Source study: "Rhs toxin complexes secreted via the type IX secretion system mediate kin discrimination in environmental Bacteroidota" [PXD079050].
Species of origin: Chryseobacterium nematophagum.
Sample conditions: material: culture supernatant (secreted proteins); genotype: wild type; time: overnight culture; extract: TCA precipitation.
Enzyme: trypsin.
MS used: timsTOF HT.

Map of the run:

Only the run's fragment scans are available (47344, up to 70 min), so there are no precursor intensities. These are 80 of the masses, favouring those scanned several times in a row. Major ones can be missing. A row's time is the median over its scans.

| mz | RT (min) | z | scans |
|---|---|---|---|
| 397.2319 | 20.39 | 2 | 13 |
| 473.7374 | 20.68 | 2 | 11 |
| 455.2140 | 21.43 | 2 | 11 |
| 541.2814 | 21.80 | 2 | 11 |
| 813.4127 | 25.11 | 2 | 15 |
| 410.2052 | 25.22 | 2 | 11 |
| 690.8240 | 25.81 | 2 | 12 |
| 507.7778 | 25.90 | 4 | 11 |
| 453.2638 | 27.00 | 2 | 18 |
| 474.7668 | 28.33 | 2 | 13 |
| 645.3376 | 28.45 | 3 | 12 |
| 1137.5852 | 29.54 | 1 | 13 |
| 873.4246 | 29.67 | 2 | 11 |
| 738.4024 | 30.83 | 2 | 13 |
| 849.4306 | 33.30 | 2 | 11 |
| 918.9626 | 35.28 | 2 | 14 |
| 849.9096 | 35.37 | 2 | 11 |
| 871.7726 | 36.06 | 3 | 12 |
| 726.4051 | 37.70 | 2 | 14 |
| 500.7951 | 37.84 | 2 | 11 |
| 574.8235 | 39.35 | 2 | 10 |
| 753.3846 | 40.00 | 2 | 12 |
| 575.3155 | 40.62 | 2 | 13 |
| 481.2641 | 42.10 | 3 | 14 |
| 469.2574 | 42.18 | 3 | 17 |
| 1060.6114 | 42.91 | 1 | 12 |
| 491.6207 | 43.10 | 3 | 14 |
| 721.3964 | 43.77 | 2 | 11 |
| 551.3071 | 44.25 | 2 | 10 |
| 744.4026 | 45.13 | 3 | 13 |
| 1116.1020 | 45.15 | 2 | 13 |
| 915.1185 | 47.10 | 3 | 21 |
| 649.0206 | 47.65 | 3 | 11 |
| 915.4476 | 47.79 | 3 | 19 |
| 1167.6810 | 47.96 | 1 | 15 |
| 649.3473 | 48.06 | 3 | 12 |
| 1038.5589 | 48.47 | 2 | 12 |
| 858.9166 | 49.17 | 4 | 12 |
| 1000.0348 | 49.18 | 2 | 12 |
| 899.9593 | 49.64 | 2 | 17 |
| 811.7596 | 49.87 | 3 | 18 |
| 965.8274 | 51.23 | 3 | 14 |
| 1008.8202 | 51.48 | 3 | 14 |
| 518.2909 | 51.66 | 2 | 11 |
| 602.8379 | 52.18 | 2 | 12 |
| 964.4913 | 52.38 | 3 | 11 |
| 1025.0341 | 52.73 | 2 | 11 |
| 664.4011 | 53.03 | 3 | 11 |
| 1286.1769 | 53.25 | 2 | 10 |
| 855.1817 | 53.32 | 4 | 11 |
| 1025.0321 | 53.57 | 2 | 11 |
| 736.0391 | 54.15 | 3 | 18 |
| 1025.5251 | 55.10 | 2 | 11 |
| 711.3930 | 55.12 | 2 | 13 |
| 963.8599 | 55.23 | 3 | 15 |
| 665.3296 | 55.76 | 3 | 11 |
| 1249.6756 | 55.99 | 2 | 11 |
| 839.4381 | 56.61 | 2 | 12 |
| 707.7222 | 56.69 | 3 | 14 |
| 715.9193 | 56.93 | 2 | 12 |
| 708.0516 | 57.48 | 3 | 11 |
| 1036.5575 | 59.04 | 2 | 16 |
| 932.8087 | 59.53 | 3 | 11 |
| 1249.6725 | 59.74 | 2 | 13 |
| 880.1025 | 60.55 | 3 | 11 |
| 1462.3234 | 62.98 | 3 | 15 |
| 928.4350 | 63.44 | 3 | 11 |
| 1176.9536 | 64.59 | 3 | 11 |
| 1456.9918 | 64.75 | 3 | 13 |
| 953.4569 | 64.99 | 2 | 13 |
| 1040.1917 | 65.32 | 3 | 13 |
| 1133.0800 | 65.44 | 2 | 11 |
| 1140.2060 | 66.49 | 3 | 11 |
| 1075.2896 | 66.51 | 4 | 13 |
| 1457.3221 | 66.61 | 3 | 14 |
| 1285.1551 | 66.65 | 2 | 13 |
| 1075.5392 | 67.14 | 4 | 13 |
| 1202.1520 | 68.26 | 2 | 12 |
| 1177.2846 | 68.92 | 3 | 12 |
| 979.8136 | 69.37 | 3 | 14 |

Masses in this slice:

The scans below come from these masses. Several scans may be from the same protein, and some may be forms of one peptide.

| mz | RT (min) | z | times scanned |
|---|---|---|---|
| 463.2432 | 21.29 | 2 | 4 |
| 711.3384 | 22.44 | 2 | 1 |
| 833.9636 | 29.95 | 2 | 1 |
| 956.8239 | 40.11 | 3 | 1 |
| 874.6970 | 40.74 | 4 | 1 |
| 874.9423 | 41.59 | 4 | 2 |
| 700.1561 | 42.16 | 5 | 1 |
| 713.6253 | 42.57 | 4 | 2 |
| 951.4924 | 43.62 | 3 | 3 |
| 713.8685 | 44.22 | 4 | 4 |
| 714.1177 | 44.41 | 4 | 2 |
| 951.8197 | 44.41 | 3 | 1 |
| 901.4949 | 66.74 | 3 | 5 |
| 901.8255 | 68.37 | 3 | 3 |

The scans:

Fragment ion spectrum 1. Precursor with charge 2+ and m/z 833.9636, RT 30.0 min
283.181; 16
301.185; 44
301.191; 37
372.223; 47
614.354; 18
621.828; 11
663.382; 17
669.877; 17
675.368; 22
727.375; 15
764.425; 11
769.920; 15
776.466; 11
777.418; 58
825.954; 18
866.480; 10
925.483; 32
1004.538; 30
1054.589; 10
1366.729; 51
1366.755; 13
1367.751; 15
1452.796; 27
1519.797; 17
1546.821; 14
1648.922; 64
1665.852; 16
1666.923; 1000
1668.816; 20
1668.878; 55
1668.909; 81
Rank 1: ITNATLKFDYKAPGK (high)
Protein: T9SS C-terminal target domain-containing protein (D1632_03715, A0A3M7LG42)
Peak assignments: 301.185 [y3+], 372.223 [y4+], 614.354 [b6+], 663.382 [y6+], 669.877 [y12++], 675.368 [b12-NH3++], 777.418 [y14++], 925.483 [y8+], 1004.538 [b9+], 1366.729 [b12+], 1452.796 [y13+], 1666.923 [prec+]

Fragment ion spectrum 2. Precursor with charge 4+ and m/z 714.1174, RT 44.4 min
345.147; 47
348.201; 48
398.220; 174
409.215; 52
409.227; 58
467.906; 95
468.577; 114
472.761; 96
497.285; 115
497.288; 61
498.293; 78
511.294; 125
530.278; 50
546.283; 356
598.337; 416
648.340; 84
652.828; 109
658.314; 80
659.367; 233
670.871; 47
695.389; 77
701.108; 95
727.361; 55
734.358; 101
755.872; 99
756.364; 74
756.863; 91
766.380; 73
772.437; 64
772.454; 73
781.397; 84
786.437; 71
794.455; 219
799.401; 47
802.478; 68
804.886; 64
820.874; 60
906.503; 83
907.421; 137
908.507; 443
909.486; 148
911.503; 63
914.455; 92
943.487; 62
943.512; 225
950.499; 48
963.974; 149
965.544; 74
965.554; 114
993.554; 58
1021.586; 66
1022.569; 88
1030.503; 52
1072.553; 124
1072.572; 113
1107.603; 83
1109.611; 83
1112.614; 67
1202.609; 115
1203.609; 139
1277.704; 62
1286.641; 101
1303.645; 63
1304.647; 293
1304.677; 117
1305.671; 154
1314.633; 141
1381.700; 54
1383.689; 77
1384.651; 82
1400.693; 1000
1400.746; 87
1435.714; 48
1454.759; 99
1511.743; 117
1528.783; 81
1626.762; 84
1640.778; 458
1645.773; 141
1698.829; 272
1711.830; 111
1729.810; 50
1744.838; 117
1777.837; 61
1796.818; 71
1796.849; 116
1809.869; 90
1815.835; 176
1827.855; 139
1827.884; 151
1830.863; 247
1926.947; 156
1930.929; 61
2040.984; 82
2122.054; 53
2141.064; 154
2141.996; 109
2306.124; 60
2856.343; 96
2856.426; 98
Rank 1: FIHVTPVN(+0.98)LSTNQPTMQ(+0.98)GNIIHAYR (low); FIHVTPVNLSTN(+0.98)QPTMQ(+0.98)GNIIHAYR (very low); FIHVTPVNLSTNQ(+0.98)PTMQ(+0.98)GNIIHAYR (very low)
The doubt is over which residue is modified.
Protein: T9SS C-terminal target domain-containing protein (D1632_03715, A0A3M7LG42)
Peak assignments (best match): 348.201 [b6++], 398.220 [b3+], 409.215 [y3+], 467.906 [y12+++], 497.288 [b4+], 546.283 [y4+], 598.337 [b5+], 652.828 [y11++], 659.367 [y5+], 695.389 [b6+], 756.364 [y13-H2O++], 756.863 [y13-NH3++], 772.454 [y6+], 794.455 [b7+], 907.421 [y16-H2O++], 909.486 [b8+], 943.512 [y8+], 963.974 [y17-H2O++], 1022.569 [b9+], 1030.503 [y18++], 1072.553 [y9+], 1109.611 [b10+], 1203.609 [y10+], 1286.641 [y11-H2O+], 1304.647 [y11+], 1383.689 [y12-H2O+], 1384.651 [y12-NH3+], 1435.714 [b13-NH3+], 1511.743 [y13-H2O+], 1626.762 [y14-NH3+], 1744.838 [y15+], 1926.947 [y17-H2O+], 2141.064 [y19-H2O+], 2141.996 [y19-NH3+]

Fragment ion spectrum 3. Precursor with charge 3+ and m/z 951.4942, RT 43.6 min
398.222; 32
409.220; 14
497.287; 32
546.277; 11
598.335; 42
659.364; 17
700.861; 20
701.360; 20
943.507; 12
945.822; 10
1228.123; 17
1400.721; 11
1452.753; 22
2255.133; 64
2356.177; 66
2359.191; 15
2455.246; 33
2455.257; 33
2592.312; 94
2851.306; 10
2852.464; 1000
Rank 1: FIHVTPVNLSTNQ(+0.98)PTMQGNIIHAYR (low); FIHVTPVN(+0.98)LSTNQPTMQGNIIHAYR (very low); FIHVTPVNLSTN(+0.98)QPTMQGNIIHAYR (very low)
The doubt is over which residue is modified.
Protein: T9SS C-terminal target domain-containing protein (D1632_03715, A0A3M7LG42)
Peak assignments (best match): 398.222 [b3+], 409.220 [y3+], 497.287 [b4+], 546.277 [y4+], 598.335 [b5+], 659.364 [y5+], 700.861 [y12++], 701.360 [y12++ iso1], 943.507 [y8+], 945.822 [prec-NH3+++], 1228.123 [y22++], 1400.721 [y12+], 1452.753 [b13+], 2255.133 [y20+], 2356.177 [y21+], 2455.246 [y22+], 2592.312 [y23+], 2852.464 [prec+]

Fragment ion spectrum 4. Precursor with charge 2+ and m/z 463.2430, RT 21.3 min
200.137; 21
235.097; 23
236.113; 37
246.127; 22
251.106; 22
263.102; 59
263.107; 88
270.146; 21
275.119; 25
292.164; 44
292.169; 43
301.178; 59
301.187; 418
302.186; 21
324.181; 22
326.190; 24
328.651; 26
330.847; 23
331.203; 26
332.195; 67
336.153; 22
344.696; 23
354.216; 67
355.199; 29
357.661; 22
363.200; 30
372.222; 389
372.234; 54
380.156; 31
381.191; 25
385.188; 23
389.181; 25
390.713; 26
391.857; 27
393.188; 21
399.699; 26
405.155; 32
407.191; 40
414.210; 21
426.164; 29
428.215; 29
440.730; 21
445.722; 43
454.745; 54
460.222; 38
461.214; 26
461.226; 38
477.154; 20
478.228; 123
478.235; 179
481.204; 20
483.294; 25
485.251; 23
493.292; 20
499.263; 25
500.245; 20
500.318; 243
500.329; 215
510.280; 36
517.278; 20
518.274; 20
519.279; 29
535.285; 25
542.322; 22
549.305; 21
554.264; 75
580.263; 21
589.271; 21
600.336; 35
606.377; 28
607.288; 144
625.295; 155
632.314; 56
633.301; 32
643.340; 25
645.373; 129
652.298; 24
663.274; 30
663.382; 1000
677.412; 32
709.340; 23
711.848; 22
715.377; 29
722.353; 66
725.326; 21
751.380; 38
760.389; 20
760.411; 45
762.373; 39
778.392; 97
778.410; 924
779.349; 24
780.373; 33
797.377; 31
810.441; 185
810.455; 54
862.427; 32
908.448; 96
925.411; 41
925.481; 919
Compared with scan 1, the neutral mass is about 741.44 Da lighter. Recurring here: that scan's y3+, y4+ and y6+. Moved by the same mass: that scan's b9+ to 263.102 (b2+ here), b12+ to 625.295 (b5+ here).
Rank 1: FDYKAPGK (high)
Protein: T9SS C-terminal target domain-containing protein (D1632_03715, A0A3M7LG42)
Peak assignments: 200.137 [internal KA], 263.102 [b2+], 292.164 [internal YK], 301.187 [y3+], 332.195 [y6++], 354.216 [y4-H2O+], 355.199 [y4-NH3+], 363.200 [internal YKA], 372.222 [y4+], 381.191 [b7-H2O++], 407.191 [internal DYK], 426.164 [b3+], 478.228 [internal DYKA], 483.294 [y5-NH3+], 500.318 [y5+], 554.264 [b4+], 607.288 [b5-H2O+], 625.295 [b5+], 663.382 [y6+], 722.353 [b6+], 760.389 [y7-H2O+], 778.410 [y7+], 925.481 [prec+]

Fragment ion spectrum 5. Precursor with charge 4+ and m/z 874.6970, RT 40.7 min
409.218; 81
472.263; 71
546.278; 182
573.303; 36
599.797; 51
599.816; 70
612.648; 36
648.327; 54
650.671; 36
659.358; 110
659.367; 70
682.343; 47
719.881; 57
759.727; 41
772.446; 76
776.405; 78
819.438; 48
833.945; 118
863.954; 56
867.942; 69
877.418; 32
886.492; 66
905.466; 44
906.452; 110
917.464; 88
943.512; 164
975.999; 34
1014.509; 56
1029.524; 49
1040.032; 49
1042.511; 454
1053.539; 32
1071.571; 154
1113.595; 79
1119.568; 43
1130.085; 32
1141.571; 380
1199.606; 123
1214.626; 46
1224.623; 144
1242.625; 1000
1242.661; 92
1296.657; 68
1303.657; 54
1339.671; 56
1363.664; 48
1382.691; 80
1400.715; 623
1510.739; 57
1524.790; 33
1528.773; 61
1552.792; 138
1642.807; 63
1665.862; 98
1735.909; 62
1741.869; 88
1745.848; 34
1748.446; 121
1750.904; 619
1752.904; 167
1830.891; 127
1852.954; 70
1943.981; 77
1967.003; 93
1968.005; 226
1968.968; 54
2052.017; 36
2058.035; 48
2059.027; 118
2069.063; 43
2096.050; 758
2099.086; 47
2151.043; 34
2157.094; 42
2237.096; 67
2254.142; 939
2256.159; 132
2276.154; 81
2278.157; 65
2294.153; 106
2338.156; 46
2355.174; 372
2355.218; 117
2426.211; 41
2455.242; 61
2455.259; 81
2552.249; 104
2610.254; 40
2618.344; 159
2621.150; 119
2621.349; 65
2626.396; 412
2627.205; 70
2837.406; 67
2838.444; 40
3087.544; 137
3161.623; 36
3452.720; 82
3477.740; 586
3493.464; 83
Rank 1: TGTNDRFIHVTPVNLSTNQPTMQGNIIHAYR (high)
Protein: T9SS C-terminal target domain-containing protein (D1632_03715, A0A3M7LG42)
Peak assignments: 409.218 [y3+], 472.263 [y8++], 546.278 [y4+], 659.367 [y5+], 719.881 [b13++], 772.446 [y6+], 867.942 [b16-H2O++], 886.492 [y7+], 943.512 [y8+], 975.999 [b18-NH3++], 1014.509 [a9+], 1029.524 [y18++], 1042.511 [b9+], 1053.539 [b29+++], 1071.571 [y9+], 1141.571 [b10+], 1214.626 [a11+], 1224.623 [b11-H2O+], 1242.625 [b11+], 1303.657 [y11+], 1339.671 [b12+], 1382.691 [y12-H2O+], 1400.715 [y12+], 1524.790 [a14+], 1528.773 [y13+], 1552.792 [b14+], 1642.807 [y14+], 1665.862 [b15+], 1752.904 [b16+], 1830.891 [y16+], 1943.981 [y17+], 1968.005 [b18+], 2058.035 [y18+], 2096.050 [b19+], 2157.094 [y19+], 2237.096 [y20-NH3+], 2254.142 [y20+], 2276.154 [b21-H2O+], 2294.153 [b21+], 2338.156 [y21-NH3+], 2355.174 [y21+], 2610.254 [b24+], 2837.406 [b26+], 3087.544 [b28+]

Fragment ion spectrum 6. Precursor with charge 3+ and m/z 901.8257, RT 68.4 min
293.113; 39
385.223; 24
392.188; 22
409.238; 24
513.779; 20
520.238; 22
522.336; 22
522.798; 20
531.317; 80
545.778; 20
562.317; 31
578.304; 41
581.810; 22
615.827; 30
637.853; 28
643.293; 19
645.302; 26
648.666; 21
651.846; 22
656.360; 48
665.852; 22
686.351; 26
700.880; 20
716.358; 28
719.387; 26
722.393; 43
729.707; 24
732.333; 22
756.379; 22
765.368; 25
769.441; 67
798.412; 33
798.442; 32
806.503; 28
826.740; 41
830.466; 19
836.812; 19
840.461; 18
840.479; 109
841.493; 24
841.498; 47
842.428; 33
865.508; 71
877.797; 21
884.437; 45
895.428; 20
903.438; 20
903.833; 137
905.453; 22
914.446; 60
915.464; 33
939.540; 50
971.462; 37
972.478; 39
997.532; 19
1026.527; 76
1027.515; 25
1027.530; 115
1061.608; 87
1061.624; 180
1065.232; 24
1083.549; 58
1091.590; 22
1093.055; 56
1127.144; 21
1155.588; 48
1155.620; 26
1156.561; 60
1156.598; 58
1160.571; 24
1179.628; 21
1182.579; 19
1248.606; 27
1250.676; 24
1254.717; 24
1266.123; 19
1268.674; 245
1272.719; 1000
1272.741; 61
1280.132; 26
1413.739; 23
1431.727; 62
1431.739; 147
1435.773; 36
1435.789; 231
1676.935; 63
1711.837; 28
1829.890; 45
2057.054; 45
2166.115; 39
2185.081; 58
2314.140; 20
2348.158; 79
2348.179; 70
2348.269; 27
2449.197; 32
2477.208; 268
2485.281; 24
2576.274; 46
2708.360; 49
Rank 1: LASPSTQ(+0.98)LDIQIYPNPVTEILYVK (medium)
Protein: T9SS C-terminal target domain-containing protein (D1632_03715, A0A3M7LG42), if the peptide is right
Peak assignments: 522.798 [y9-NH3++], 531.317 [y9++], 643.293 [internal PSTQ(+0.98)LD], 865.508 [y7+], 914.446 [b9+], 1027.530 [b10+], 1061.624 [y9+], 1155.588 [b11+], 1156.598 [b11+ iso1], 1254.717 [y11-H2O+], 1268.674 [b12+], 1272.719 [y11+], 1413.739 [b13-H2O+], 1431.739 [b13+], 1435.789 [y12+], 1676.935 [y14+]

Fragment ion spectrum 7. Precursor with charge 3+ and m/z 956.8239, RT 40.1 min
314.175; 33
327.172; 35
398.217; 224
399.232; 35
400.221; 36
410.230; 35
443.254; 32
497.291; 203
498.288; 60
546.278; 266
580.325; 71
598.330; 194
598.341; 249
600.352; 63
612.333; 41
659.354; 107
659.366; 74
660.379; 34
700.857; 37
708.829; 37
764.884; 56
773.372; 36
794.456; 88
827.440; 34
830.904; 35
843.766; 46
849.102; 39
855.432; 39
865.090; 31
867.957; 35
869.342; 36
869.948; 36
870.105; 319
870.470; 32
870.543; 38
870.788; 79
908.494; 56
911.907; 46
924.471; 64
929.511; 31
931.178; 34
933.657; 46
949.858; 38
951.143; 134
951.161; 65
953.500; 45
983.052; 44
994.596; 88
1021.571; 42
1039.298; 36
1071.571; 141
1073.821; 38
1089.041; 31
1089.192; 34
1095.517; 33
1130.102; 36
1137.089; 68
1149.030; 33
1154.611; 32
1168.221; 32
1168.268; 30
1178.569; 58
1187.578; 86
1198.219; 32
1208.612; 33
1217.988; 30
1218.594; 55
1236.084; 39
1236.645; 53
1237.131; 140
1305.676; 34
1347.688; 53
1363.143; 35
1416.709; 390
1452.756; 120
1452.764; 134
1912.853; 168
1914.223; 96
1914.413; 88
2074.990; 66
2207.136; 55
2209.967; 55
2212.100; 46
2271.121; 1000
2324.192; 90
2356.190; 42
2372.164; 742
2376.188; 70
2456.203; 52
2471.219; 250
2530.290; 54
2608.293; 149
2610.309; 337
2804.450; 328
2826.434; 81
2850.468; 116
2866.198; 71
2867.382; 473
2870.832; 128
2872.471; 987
Against scan 5, the neutral mass is about 627.31 Da lighter. Shared peaks include that scan's y4+, y5+ and y9+.
Rank 1: FIHVTPVNLSTNQ(+0.98)PTM(+15.99)QGNIIHAYR (fairly high); FIHVTPVNLSTN(+0.98)QPTM(+15.99)QGNIIHAYR (very low)
The doubt is over which residue is modified.
Protein: T9SS C-terminal target domain-containing protein (D1632_03715, A0A3M7LG42)
Peak assignments (best match): 398.217 [b3+], 497.291 [b4+], 546.278 [y4+], 580.325 [b5-H2O+], 598.330 [b5+], 612.333 [internal PVNLST], 659.366 [y5+], 773.372 [y13++], 794.456 [b7+], 870.105 [y23+++], 908.494 [b8+], 951.143 [prec-NH3+++], 1021.571 [b9+], 1071.571 [y9+], 1154.611 [y10-CH4SO+], 1218.594 [y10+], 1305.676 [b12-H2O+], 1347.688 [b24++], 1416.709 [y12+], 1452.756 [b13+], 2074.990 [y18+], 2271.121 [y20+], 2372.164 [y21+], 2471.219 [y22+], 2608.293 [y23+]

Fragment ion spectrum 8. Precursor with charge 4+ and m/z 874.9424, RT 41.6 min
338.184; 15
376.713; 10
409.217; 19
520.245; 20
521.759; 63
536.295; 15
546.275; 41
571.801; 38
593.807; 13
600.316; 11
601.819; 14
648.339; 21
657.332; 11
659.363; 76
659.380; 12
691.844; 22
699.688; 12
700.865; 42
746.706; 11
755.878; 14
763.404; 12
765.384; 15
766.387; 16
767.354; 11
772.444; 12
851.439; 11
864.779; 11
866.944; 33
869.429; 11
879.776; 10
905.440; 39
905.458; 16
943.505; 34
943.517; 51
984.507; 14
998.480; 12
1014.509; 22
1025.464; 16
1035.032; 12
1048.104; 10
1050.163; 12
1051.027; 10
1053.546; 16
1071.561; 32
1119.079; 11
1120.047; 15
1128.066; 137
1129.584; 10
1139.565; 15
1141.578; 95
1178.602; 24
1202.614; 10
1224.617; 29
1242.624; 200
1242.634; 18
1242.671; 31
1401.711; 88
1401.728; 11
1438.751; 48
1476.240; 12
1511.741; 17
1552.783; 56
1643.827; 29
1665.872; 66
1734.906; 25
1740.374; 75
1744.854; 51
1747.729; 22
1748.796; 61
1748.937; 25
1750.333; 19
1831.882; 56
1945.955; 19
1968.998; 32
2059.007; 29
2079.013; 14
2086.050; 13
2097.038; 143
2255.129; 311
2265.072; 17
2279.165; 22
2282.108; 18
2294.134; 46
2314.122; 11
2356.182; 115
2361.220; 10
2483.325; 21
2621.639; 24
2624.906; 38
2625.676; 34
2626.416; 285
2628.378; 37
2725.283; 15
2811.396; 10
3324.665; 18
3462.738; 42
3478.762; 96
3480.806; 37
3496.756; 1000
Relative to scan 5, this peptide measures about 0.98 Da heavier. Shared peaks include scan 5's b14+, b15+, y3+, y4+, y5+, y6+, y8+ and y9+. Shifted by that mass: that scan's b19+ to 2097.038, y16+ to 1831.882, y18+ to 2059.007, y20+ to 2255.129, y21+ to 2356.182.
Rank 1: TGTNDRFIHVTPVNLSTNQ(+0.98)PTMQGNIIHAYR (fairly high)
Protein: T9SS C-terminal target domain-containing protein (D1632_03715, A0A3M7LG42)
Peak assignments: 338.184 [y2+], 409.217 [y3+], 521.759 [b9++], 536.295 [y9++], 546.275 [y4+], 601.819 [y10++], 659.363 [y5+], 691.844 [y12-H2O++], 699.688 [b19+++], 700.865 [y12++], 765.384 [y13++], 772.444 [y6+], 864.779 [y23+++], 905.440 [b8+], 943.505 [y8+], 984.507 [b18++], 1071.561 [y9+], 1119.079 [y20-H2O++], 1128.066 [y20++], 1139.565 [b21-NH3++], 1141.578 [b10+], 1178.602 [y21++], 1202.614 [y10+], 1224.617 [b11-H2O+], 1242.624 [b11+], 1438.751 [b13+], 1476.240 [b27++], 1511.741 [y13-H2O+], 1552.783 [b14+], 1643.827 [y14+], 1665.872 [b15+], 1734.906 [b16-H2O+], 1744.854 [y15+], 1831.882 [y16+], 2059.007 [y18+], 2079.013 [b19-H2O+], 2097.038 [b19+], 2255.129 [y20+], 2356.182 [y21+], 2725.283 [b25+], 3496.756 [prec+]

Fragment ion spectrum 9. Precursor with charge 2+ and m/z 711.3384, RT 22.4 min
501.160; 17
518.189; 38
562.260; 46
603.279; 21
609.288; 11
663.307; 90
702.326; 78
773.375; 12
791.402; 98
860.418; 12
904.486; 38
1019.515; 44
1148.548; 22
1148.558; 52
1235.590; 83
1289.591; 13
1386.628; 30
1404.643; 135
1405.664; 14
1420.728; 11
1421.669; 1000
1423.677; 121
Rank 1: WSEDIKTGTNDR (high)
Protein: T9SS C-terminal target domain-containing protein (D1632_03715, A0A3M7LG42)
Peak assignments: 518.189 [b4+], 562.260 [y5+], 609.288 [y11-H2O++], 663.307 [y6+], 791.402 [y7+], 860.418 [b7+], 904.486 [y8+], 1019.515 [y9+], 1148.558 [y10+], 1235.590 [y11+], 1421.669 [prec+]

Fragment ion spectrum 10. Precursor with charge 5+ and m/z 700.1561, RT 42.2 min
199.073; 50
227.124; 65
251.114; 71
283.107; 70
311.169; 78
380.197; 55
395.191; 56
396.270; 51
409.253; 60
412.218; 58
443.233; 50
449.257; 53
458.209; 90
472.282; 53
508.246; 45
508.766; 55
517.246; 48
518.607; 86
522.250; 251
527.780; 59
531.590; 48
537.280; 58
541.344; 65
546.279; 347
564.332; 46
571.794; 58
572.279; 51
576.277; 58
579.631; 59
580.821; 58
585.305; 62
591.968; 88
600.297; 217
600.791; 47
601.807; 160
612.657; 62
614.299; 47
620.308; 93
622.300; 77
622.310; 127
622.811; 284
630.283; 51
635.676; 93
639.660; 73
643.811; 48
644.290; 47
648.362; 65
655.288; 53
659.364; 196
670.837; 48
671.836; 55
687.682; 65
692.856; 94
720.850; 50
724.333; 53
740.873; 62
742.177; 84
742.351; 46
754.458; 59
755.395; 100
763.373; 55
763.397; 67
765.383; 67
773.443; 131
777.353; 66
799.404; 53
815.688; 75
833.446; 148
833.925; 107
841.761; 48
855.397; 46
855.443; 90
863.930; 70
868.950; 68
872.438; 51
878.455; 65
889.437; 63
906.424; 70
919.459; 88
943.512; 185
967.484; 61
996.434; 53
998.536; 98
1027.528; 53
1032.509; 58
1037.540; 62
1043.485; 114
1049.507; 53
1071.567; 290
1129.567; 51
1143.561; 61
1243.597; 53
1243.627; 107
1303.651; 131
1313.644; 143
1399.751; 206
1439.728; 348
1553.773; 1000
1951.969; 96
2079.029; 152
Same neutral mass as scan 8, at another charge. A modification may sit on another residue here, which would move the fragments between the two sites. Recurring here: scan 8's y4+, y5+, y8+, y9+ and y10++.
Rank 1: TGTN(+0.98)DRFIHVTPVNLSTNQPTMQGNIIHAYR (fairly high)
Protein: T9SS C-terminal target domain-containing protein (D1632_03715, A0A3M7LG42)
Peak assignments: 311.169 [internal PVN], 412.218 [internal TPVN], 458.209 [internal QPTM], 522.250 [b9++], 527.780 [y9-NH3++], 546.279 [y4+], 571.794 [b10++], 585.305 [b16+++], 601.807 [y10++], 622.310 [b11++], 643.811 [y11-NH3++], 659.364 [y5+], 670.837 [b12++], 833.925 [b15++], 863.930 [y15-NH3++], 868.950 [b16-NH3++], 872.438 [y15++], 906.424 [b8+], 919.459 [b17-NH3++], 943.512 [y8+], 1043.485 [b9+], 1071.567 [y9+], 1243.597 [b11+], 1303.651 [y11+], 1439.728 [b13+], 1553.773 [b14+], 1951.969 [b18-NH3+], 2079.029 [b19-H2O+]

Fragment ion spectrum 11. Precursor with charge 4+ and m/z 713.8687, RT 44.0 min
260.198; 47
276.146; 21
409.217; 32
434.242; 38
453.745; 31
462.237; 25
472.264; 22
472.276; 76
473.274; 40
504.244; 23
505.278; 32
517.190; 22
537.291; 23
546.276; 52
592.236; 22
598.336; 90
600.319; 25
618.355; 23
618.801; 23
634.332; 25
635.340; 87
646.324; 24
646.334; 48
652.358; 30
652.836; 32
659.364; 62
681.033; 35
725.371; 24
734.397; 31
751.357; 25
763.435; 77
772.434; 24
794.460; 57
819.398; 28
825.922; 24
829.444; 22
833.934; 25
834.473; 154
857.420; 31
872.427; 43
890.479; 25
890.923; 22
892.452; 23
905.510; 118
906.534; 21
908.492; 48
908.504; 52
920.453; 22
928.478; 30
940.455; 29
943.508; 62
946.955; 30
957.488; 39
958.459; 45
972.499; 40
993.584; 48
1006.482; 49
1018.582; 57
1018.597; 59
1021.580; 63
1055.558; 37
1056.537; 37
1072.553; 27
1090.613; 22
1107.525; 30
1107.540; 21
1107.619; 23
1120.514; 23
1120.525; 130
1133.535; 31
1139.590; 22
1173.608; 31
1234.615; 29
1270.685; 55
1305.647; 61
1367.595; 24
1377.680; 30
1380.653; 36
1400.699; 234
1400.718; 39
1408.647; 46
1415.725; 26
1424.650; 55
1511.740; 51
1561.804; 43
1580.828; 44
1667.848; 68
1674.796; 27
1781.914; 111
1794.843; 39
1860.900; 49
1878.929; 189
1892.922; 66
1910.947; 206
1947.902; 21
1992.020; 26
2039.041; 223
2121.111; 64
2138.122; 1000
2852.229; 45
Rank 1: FIHVTPVNLSTNQPTMQGNIIHAYR with an M+1 precursor (medium); FIHVTPVNLSTNQPTMQ(+0.98)GNIIHAYR (very low); FIHVTPVNLSTN(+0.98)QPTMQGNIIHAYR (very low); FIHVTPVNLSTNQ(+0.98)PTMQGNIIHAYR (very low)
Protein: T9SS C-terminal target domain-containing protein (D1632_03715, A0A3M7LG42)
Peak assignments (best match): 409.217 [y3+], 472.264 [y8++], 546.276 [y4+], 598.336 [b5+], 659.364 [y5+], 772.434 [y6+], 794.460 [b7+], 872.427 [y15++], 890.479 [b8-H2O+], 908.504 [b8+], 943.508 [y8+], 972.499 [y17++], 993.584 [a9+], 1021.580 [b9+], 1090.613 [b10-H2O+], 1400.718 [y12+], 1511.740 [y13-NH3+]

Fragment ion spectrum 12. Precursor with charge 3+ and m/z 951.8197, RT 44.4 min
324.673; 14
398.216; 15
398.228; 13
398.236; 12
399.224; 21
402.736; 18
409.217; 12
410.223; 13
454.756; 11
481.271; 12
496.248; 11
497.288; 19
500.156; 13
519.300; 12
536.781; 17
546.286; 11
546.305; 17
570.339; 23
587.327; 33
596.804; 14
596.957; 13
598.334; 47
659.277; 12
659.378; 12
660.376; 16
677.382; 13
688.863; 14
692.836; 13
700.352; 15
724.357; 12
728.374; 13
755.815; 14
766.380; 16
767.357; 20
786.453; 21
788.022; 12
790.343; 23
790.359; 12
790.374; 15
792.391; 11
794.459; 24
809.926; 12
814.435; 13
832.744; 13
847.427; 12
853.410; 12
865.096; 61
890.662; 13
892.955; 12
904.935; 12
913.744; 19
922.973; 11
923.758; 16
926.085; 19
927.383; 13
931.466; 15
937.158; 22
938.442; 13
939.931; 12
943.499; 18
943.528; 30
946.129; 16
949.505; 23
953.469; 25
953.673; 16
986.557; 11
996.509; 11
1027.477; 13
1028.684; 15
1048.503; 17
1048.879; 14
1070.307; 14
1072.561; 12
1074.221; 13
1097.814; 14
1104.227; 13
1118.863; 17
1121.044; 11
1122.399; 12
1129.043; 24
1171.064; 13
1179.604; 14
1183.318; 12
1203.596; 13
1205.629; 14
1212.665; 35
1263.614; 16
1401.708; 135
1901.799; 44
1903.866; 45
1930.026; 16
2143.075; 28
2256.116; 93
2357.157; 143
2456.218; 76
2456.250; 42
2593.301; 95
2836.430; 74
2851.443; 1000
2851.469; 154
Rank 1: FIHVTPVNLSTNQ(+0.98)PTMQ(+0.98)GNIIHAYR (low); FIHVTPVNLSTN(+0.98)QPTMQ(+0.98)GNIIHAYR (very low); FIHVTPVN(+0.98)LSTNQPTMQ(+0.98)GNIIHAYR (very low)
The doubt is over which residue is modified.
Protein: T9SS C-terminal target domain-containing protein (D1632_03715, A0A3M7LG42)
Peak assignments (best match): 398.216 [b3+], 409.217 [y3+], 454.756 [b8++], 497.288 [b4+], 536.781 [y9++], 546.286 [y4+], 546.305 [b10-NH3++], 570.339 [a5+], 598.334 [b5+], 677.382 [b6-H2O+], 692.836 [y12-NH3++], 794.459 [b7+], 865.096 [y23+++], 943.499 [y8+], 946.129 [prec-NH3+++], 1072.561 [y9+], 1203.596 [y10+], 1401.708 [y12+], 2256.116 [y20+], 2357.157 [y21+], 2456.218 [y22+], 2593.301 [y23+]

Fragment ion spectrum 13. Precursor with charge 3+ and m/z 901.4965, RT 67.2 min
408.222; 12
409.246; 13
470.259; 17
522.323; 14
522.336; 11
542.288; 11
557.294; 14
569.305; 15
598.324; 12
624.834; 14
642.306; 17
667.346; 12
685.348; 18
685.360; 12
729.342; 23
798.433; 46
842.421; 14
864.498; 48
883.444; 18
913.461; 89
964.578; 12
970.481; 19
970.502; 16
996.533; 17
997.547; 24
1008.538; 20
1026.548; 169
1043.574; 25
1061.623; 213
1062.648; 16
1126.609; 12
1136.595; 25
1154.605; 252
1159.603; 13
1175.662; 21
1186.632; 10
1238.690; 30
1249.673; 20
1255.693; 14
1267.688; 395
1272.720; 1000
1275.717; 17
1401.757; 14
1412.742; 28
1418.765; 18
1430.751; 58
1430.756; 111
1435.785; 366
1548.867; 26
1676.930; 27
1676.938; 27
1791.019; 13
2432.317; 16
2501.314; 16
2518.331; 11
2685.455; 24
Rank 1: LASPSTQLDIQIYPNPVTEILYVK (high)
Protein: T9SS C-terminal target domain-containing protein (D1632_03715, A0A3M7LG42)
Peak assignments: 408.222 [internal PNPV], 409.246 [y3+], 470.259 [internal QLDI], 522.323 [y4+], 557.294 [b6+], 642.306 [internal PSTQLD], 667.346 [b7-H2O+], 685.348 [b7+], 798.433 [b8+], 913.461 [b9+], 964.578 [y8+], 1008.538 [b10-H2O+], 1026.548 [b10+], 1061.623 [y9+], 1126.609 [a11+], 1136.595 [b11-H2O+], 1154.605 [b11+], 1175.662 [y10+], 1249.673 [b12-H2O+], 1255.693 [y11-NH3+], 1267.688 [b12+], 1272.720 [y11+], 1412.742 [b13-H2O+], 1418.765 [y12-NH3+], 1430.751 [b13+], 1435.785 [y12+], 1548.867 [y13+], 1676.930 [y14+], 2501.314 [y22-NH3+], 2518.331 [y22+]

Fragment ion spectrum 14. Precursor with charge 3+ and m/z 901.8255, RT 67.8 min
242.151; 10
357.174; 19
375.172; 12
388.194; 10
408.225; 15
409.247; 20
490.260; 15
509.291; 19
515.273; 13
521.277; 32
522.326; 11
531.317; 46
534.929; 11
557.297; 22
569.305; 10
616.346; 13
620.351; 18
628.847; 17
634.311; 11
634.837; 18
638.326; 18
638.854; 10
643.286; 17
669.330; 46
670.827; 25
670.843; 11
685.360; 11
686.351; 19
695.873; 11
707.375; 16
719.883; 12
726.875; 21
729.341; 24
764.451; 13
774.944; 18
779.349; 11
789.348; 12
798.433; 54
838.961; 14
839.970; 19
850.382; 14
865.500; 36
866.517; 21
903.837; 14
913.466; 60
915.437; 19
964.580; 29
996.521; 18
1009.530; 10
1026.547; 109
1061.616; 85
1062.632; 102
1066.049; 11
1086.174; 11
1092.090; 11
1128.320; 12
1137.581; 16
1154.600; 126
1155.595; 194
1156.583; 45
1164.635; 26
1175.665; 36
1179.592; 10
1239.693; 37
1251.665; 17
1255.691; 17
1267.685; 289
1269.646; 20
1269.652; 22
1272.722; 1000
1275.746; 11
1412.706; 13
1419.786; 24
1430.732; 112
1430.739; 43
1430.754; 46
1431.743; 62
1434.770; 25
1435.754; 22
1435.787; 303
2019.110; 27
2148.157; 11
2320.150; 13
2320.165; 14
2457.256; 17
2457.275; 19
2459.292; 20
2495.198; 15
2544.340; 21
Rank 1: LASPSTQLDIQIYPNPVTEILYVK with an M+1 precursor (medium); LASPSTQLDIQ(+0.98)IYPNPVTEILYVK (very low)
The extra dalton could be deamidation or an isotope peak.
Protein: T9SS C-terminal target domain-containing protein (D1632_03715, A0A3M7LG42)
Peak assignments (best match): 242.151 [internal QL], 357.174 [internal QLD], 408.225 [internal PNPV], 409.247 [y3+], 522.326 [y4+], 531.317 [y9++], 557.297 [b6+], 685.360 [b7+], 764.451 [y6+], 774.944 [y13++], 798.433 [b8+], 838.961 [y14++], 865.500 [y7+], 913.466 [b9+], 964.580 [y8+], 1009.530 [b10-NH3+], 1026.547 [b10+], 1061.616 [y9+], 1137.581 [b11-NH3+], 1154.600 [b11+], 1155.595 [b11+ iso1], 1175.665 [y10+], 1239.693 [a12+], 1255.691 [y11-NH3+], 1267.685 [b12+], 1272.722 [y11+], 1430.754 [b13+], 1435.787 [y12+], 2457.275 [b22+]

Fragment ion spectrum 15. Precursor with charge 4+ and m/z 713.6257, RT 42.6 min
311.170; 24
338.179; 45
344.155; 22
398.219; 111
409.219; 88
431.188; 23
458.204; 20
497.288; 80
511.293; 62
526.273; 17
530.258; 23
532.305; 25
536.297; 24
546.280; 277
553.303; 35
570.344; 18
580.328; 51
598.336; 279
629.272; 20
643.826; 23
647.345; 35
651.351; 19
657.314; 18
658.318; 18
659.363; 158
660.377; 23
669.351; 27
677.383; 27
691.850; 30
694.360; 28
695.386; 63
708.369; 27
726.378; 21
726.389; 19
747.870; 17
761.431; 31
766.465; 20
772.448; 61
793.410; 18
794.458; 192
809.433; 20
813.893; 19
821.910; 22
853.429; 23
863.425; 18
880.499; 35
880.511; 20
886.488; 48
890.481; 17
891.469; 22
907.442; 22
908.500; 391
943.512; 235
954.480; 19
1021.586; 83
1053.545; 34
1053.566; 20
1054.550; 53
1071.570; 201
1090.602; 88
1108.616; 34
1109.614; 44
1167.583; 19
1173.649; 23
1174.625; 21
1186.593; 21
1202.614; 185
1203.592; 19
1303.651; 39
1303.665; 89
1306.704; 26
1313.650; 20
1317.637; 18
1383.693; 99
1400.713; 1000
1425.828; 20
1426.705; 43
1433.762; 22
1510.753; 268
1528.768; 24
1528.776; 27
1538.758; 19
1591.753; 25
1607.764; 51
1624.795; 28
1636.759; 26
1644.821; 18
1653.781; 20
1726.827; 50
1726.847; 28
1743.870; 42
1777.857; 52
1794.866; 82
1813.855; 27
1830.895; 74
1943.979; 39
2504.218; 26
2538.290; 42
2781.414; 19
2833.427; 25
Against scan 5, this peptide measures about 644.29 Da lighter. Recurring here: scan 5's y7+, y8+, y9+, y11+, y12+, y13+, y16+ and y17+. Shifted by that mass: that scan's b9+ to 398.219 (b3+ here), b10+ to 497.288 (b4+ here), b11+ to 598.336 (b5+ here), b12+ to 695.386 (b6+ here), b14+ to 908.500 (b8+ here).
Rank 1: FIHVTPVNLSTNQPTMQGNIIHAYR (high)
Protein: T9SS C-terminal target domain-containing protein (D1632_03715, A0A3M7LG42)
Peak assignments: 311.170 [internal PVN], 338.179 [y2+], 344.155 [internal TNQ], 398.219 [b3+], 409.219 [y3+], 431.188 [internal STNQ], 458.204 [internal QPTM], 497.288 [b4+], 511.293 [b9++], 546.280 [y4+], 570.344 [a5+], 580.328 [b5-H2O+], 598.336 [b5+], 629.272 [internal PTMQGN], 643.826 [y11-NH3++], 659.363 [y5+], 677.383 [b6-H2O+], 691.850 [y12-H2O++], 695.386 [b6+], 726.389 [b13++], 766.465 [a7+], 772.448 [y6+], 794.458 [b7+], 821.910 [y14++], 863.425 [y15-H2O++], 880.511 [a8+], 886.488 [y7+], 890.481 [b8-H2O+], 891.469 [b8-NH3+], 907.442 [y16-NH3++], 908.500 [b8+], 943.512 [y8+], 1021.586 [b9+], 1054.550 [y9-NH3+], 1071.570 [y9+], 1090.602 [b10-H2O+], 1108.616 [b10+], 1109.614 [b10+ iso1], 1202.614 [y10+], 1303.651 [y11+], 1383.693 [y12-NH3+], 1400.713 [y12+], 1433.762 [b13-H2O+], 1510.753 [y13-H2O+], 1528.768 [y13+], 1624.795 [y14-H2O+], 1726.827 [y15-NH3+], 1743.870 [y15+], 1813.855 [y16-NH3+], 1830.895 [y16+], 1943.979 [y17+]

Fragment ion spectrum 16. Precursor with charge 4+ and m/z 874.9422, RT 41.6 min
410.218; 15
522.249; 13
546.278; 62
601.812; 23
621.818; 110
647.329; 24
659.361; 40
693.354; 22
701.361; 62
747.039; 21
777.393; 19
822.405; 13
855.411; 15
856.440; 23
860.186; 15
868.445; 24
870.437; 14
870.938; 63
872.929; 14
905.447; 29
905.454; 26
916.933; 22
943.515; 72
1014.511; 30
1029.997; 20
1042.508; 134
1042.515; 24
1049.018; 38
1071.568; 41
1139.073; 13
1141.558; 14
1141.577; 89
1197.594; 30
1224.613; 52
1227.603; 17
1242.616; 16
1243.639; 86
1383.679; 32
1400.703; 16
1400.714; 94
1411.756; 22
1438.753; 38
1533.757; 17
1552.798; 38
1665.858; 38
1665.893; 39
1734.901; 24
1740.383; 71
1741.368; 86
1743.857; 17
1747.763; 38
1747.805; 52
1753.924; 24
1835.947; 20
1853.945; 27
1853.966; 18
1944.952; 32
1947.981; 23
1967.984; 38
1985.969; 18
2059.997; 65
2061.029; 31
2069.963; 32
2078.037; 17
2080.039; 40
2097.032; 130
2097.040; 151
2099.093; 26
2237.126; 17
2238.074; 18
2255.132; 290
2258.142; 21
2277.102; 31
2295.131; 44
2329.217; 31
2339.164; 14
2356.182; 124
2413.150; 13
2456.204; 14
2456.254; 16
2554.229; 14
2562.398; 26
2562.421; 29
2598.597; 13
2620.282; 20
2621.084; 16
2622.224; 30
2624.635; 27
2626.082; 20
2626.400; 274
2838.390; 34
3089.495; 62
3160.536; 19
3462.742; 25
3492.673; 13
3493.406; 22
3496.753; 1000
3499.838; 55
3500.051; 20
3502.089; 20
The same precursor as scan 8 and at about the same time. Shared peaks include that scan's b19+, y4+, y5+, y8+, y9+, y10++, y20+ and y21+.
Rank 1: TGTNDRFIHVTPVNLSTNQ(+0.98)PTMQGNIIHAYR (fairly high); TGTNDRFIHVTPVNLSTN(+0.98)QPTMQGNIIHAYR (very low)
The doubt is over which residue is modified.
Protein: T9SS C-terminal target domain-containing protein (D1632_03715, A0A3M7LG42)
Peak assignments (best match): 546.278 [y4+], 601.812 [y10++], 621.818 [b11++], 659.361 [y5+], 822.405 [y14++], 868.445 [b16-NH3++], 870.437 [prec-H2O++++], 872.929 [y15++], 905.447 [b8+], 943.515 [y8+], 1014.511 [a9+], 1029.997 [y18++], 1042.508 [b9+], 1049.018 [b19++], 1071.568 [y9+], 1139.073 [b21-H2O++], 1141.577 [b10+], 1224.613 [b11-H2O+], 1242.616 [b11+], 1383.679 [y12-NH3+], 1400.714 [y12+], 1438.753 [b13+], 1552.798 [b14+], 1665.858 [b15+], 1734.901 [b16-H2O+], 1835.947 [b17-H2O+], 1853.945 [b17+], 1944.952 [y17+], 1967.984 [b18+], 2080.039 [b19-NH3+], 2097.032 [b19+], 2237.126 [y20-H2O+], 2238.074 [y20-NH3+], 2255.132 [y20+], 2277.102 [b21-H2O+], 2295.131 [b21+], 2339.164 [y21-NH3+], 2356.182 [y21+], 2554.229 [b23+], 2838.390 [b26+], 3496.753 [prec+]

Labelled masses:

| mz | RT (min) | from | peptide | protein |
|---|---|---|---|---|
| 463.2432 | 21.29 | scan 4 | FDYKAPGK | T9SS C-terminal target domain-containing protein (A0A3M7LG42) |
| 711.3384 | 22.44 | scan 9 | WSEDIKTGTNDR | T9SS C-terminal target domain-containing protein (A0A3M7LG42) |
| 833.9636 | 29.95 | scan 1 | ITNATLKFDYKAPGK | T9SS C-terminal target domain-containing protein (A0A3M7LG42) |
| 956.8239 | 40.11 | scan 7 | FIHVTPVNLSTNQ(+0.98)PTM(+15.99)QGNIIHAYR (site uncertain) | T9SS C-terminal target domain-containing protein (A0A3M7LG42) |
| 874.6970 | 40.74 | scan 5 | TGTNDRFIHVTPVNLSTNQPTMQGNIIHAYR | T9SS C-terminal target domain-containing protein (A0A3M7LG42) |
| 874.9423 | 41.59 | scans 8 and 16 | TGTNDRFIHVTPVNLSTNQ(+0.98)PTMQGNIIHAYR | T9SS C-terminal target domain-containing protein (A0A3M7LG42) |
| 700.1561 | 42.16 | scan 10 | TGTN(+0.98)DRFIHVTPVNLSTNQPTMQGNIIHAYR | T9SS C-terminal target domain-containing protein (A0A3M7LG42) |
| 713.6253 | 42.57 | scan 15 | FIHVTPVNLSTNQPTMQGNIIHAYR | T9SS C-terminal target domain-containing protein (A0A3M7LG42) |
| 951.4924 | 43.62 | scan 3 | FIHVTPVNLSTNQ(+0.98)PTMQGNIIHAYR (site uncertain) | T9SS C-terminal target domain-containing protein (A0A3M7LG42) |
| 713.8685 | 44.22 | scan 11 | FIHVTPVNLSTNQPTMQGNIIHAYR with an M+1 precursor (modification uncertain) | T9SS C-terminal target domain-containing protein (A0A3M7LG42) |
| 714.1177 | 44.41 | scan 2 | FIHVTPVN(+0.98)LSTNQPTMQ(+0.98)GNIIHAYR (site uncertain) | T9SS C-terminal target domain-containing protein (A0A3M7LG42) |
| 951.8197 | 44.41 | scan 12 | FIHVTPVNLSTNQ(+0.98)PTMQ(+0.98)GNIIHAYR (site uncertain) | T9SS C-terminal target domain-containing protein (A0A3M7LG42) |
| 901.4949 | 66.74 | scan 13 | LASPSTQLDIQIYPNPVTEILYVK | T9SS C-terminal target domain-containing protein (A0A3M7LG42) |
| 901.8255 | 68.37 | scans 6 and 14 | LASPSTQLDIQIYPNPVTEILYVK with an M+1 precursor (uncertain) | T9SS C-terminal target domain-containing protein (A0A3M7LG42) |

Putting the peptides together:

- Scans 1, 2, 3, 4, 5, 7, 8, 9, 10, 11, 12, 13, 14, 15 and 16: 6 peptides of T9SS C-terminal target domain-containing protein (D1632_03715, A0A3M7LG42). These scans cover residues 55-91, 99-113 and 216-239 of its 301 residues. Scan 6 may belong here too.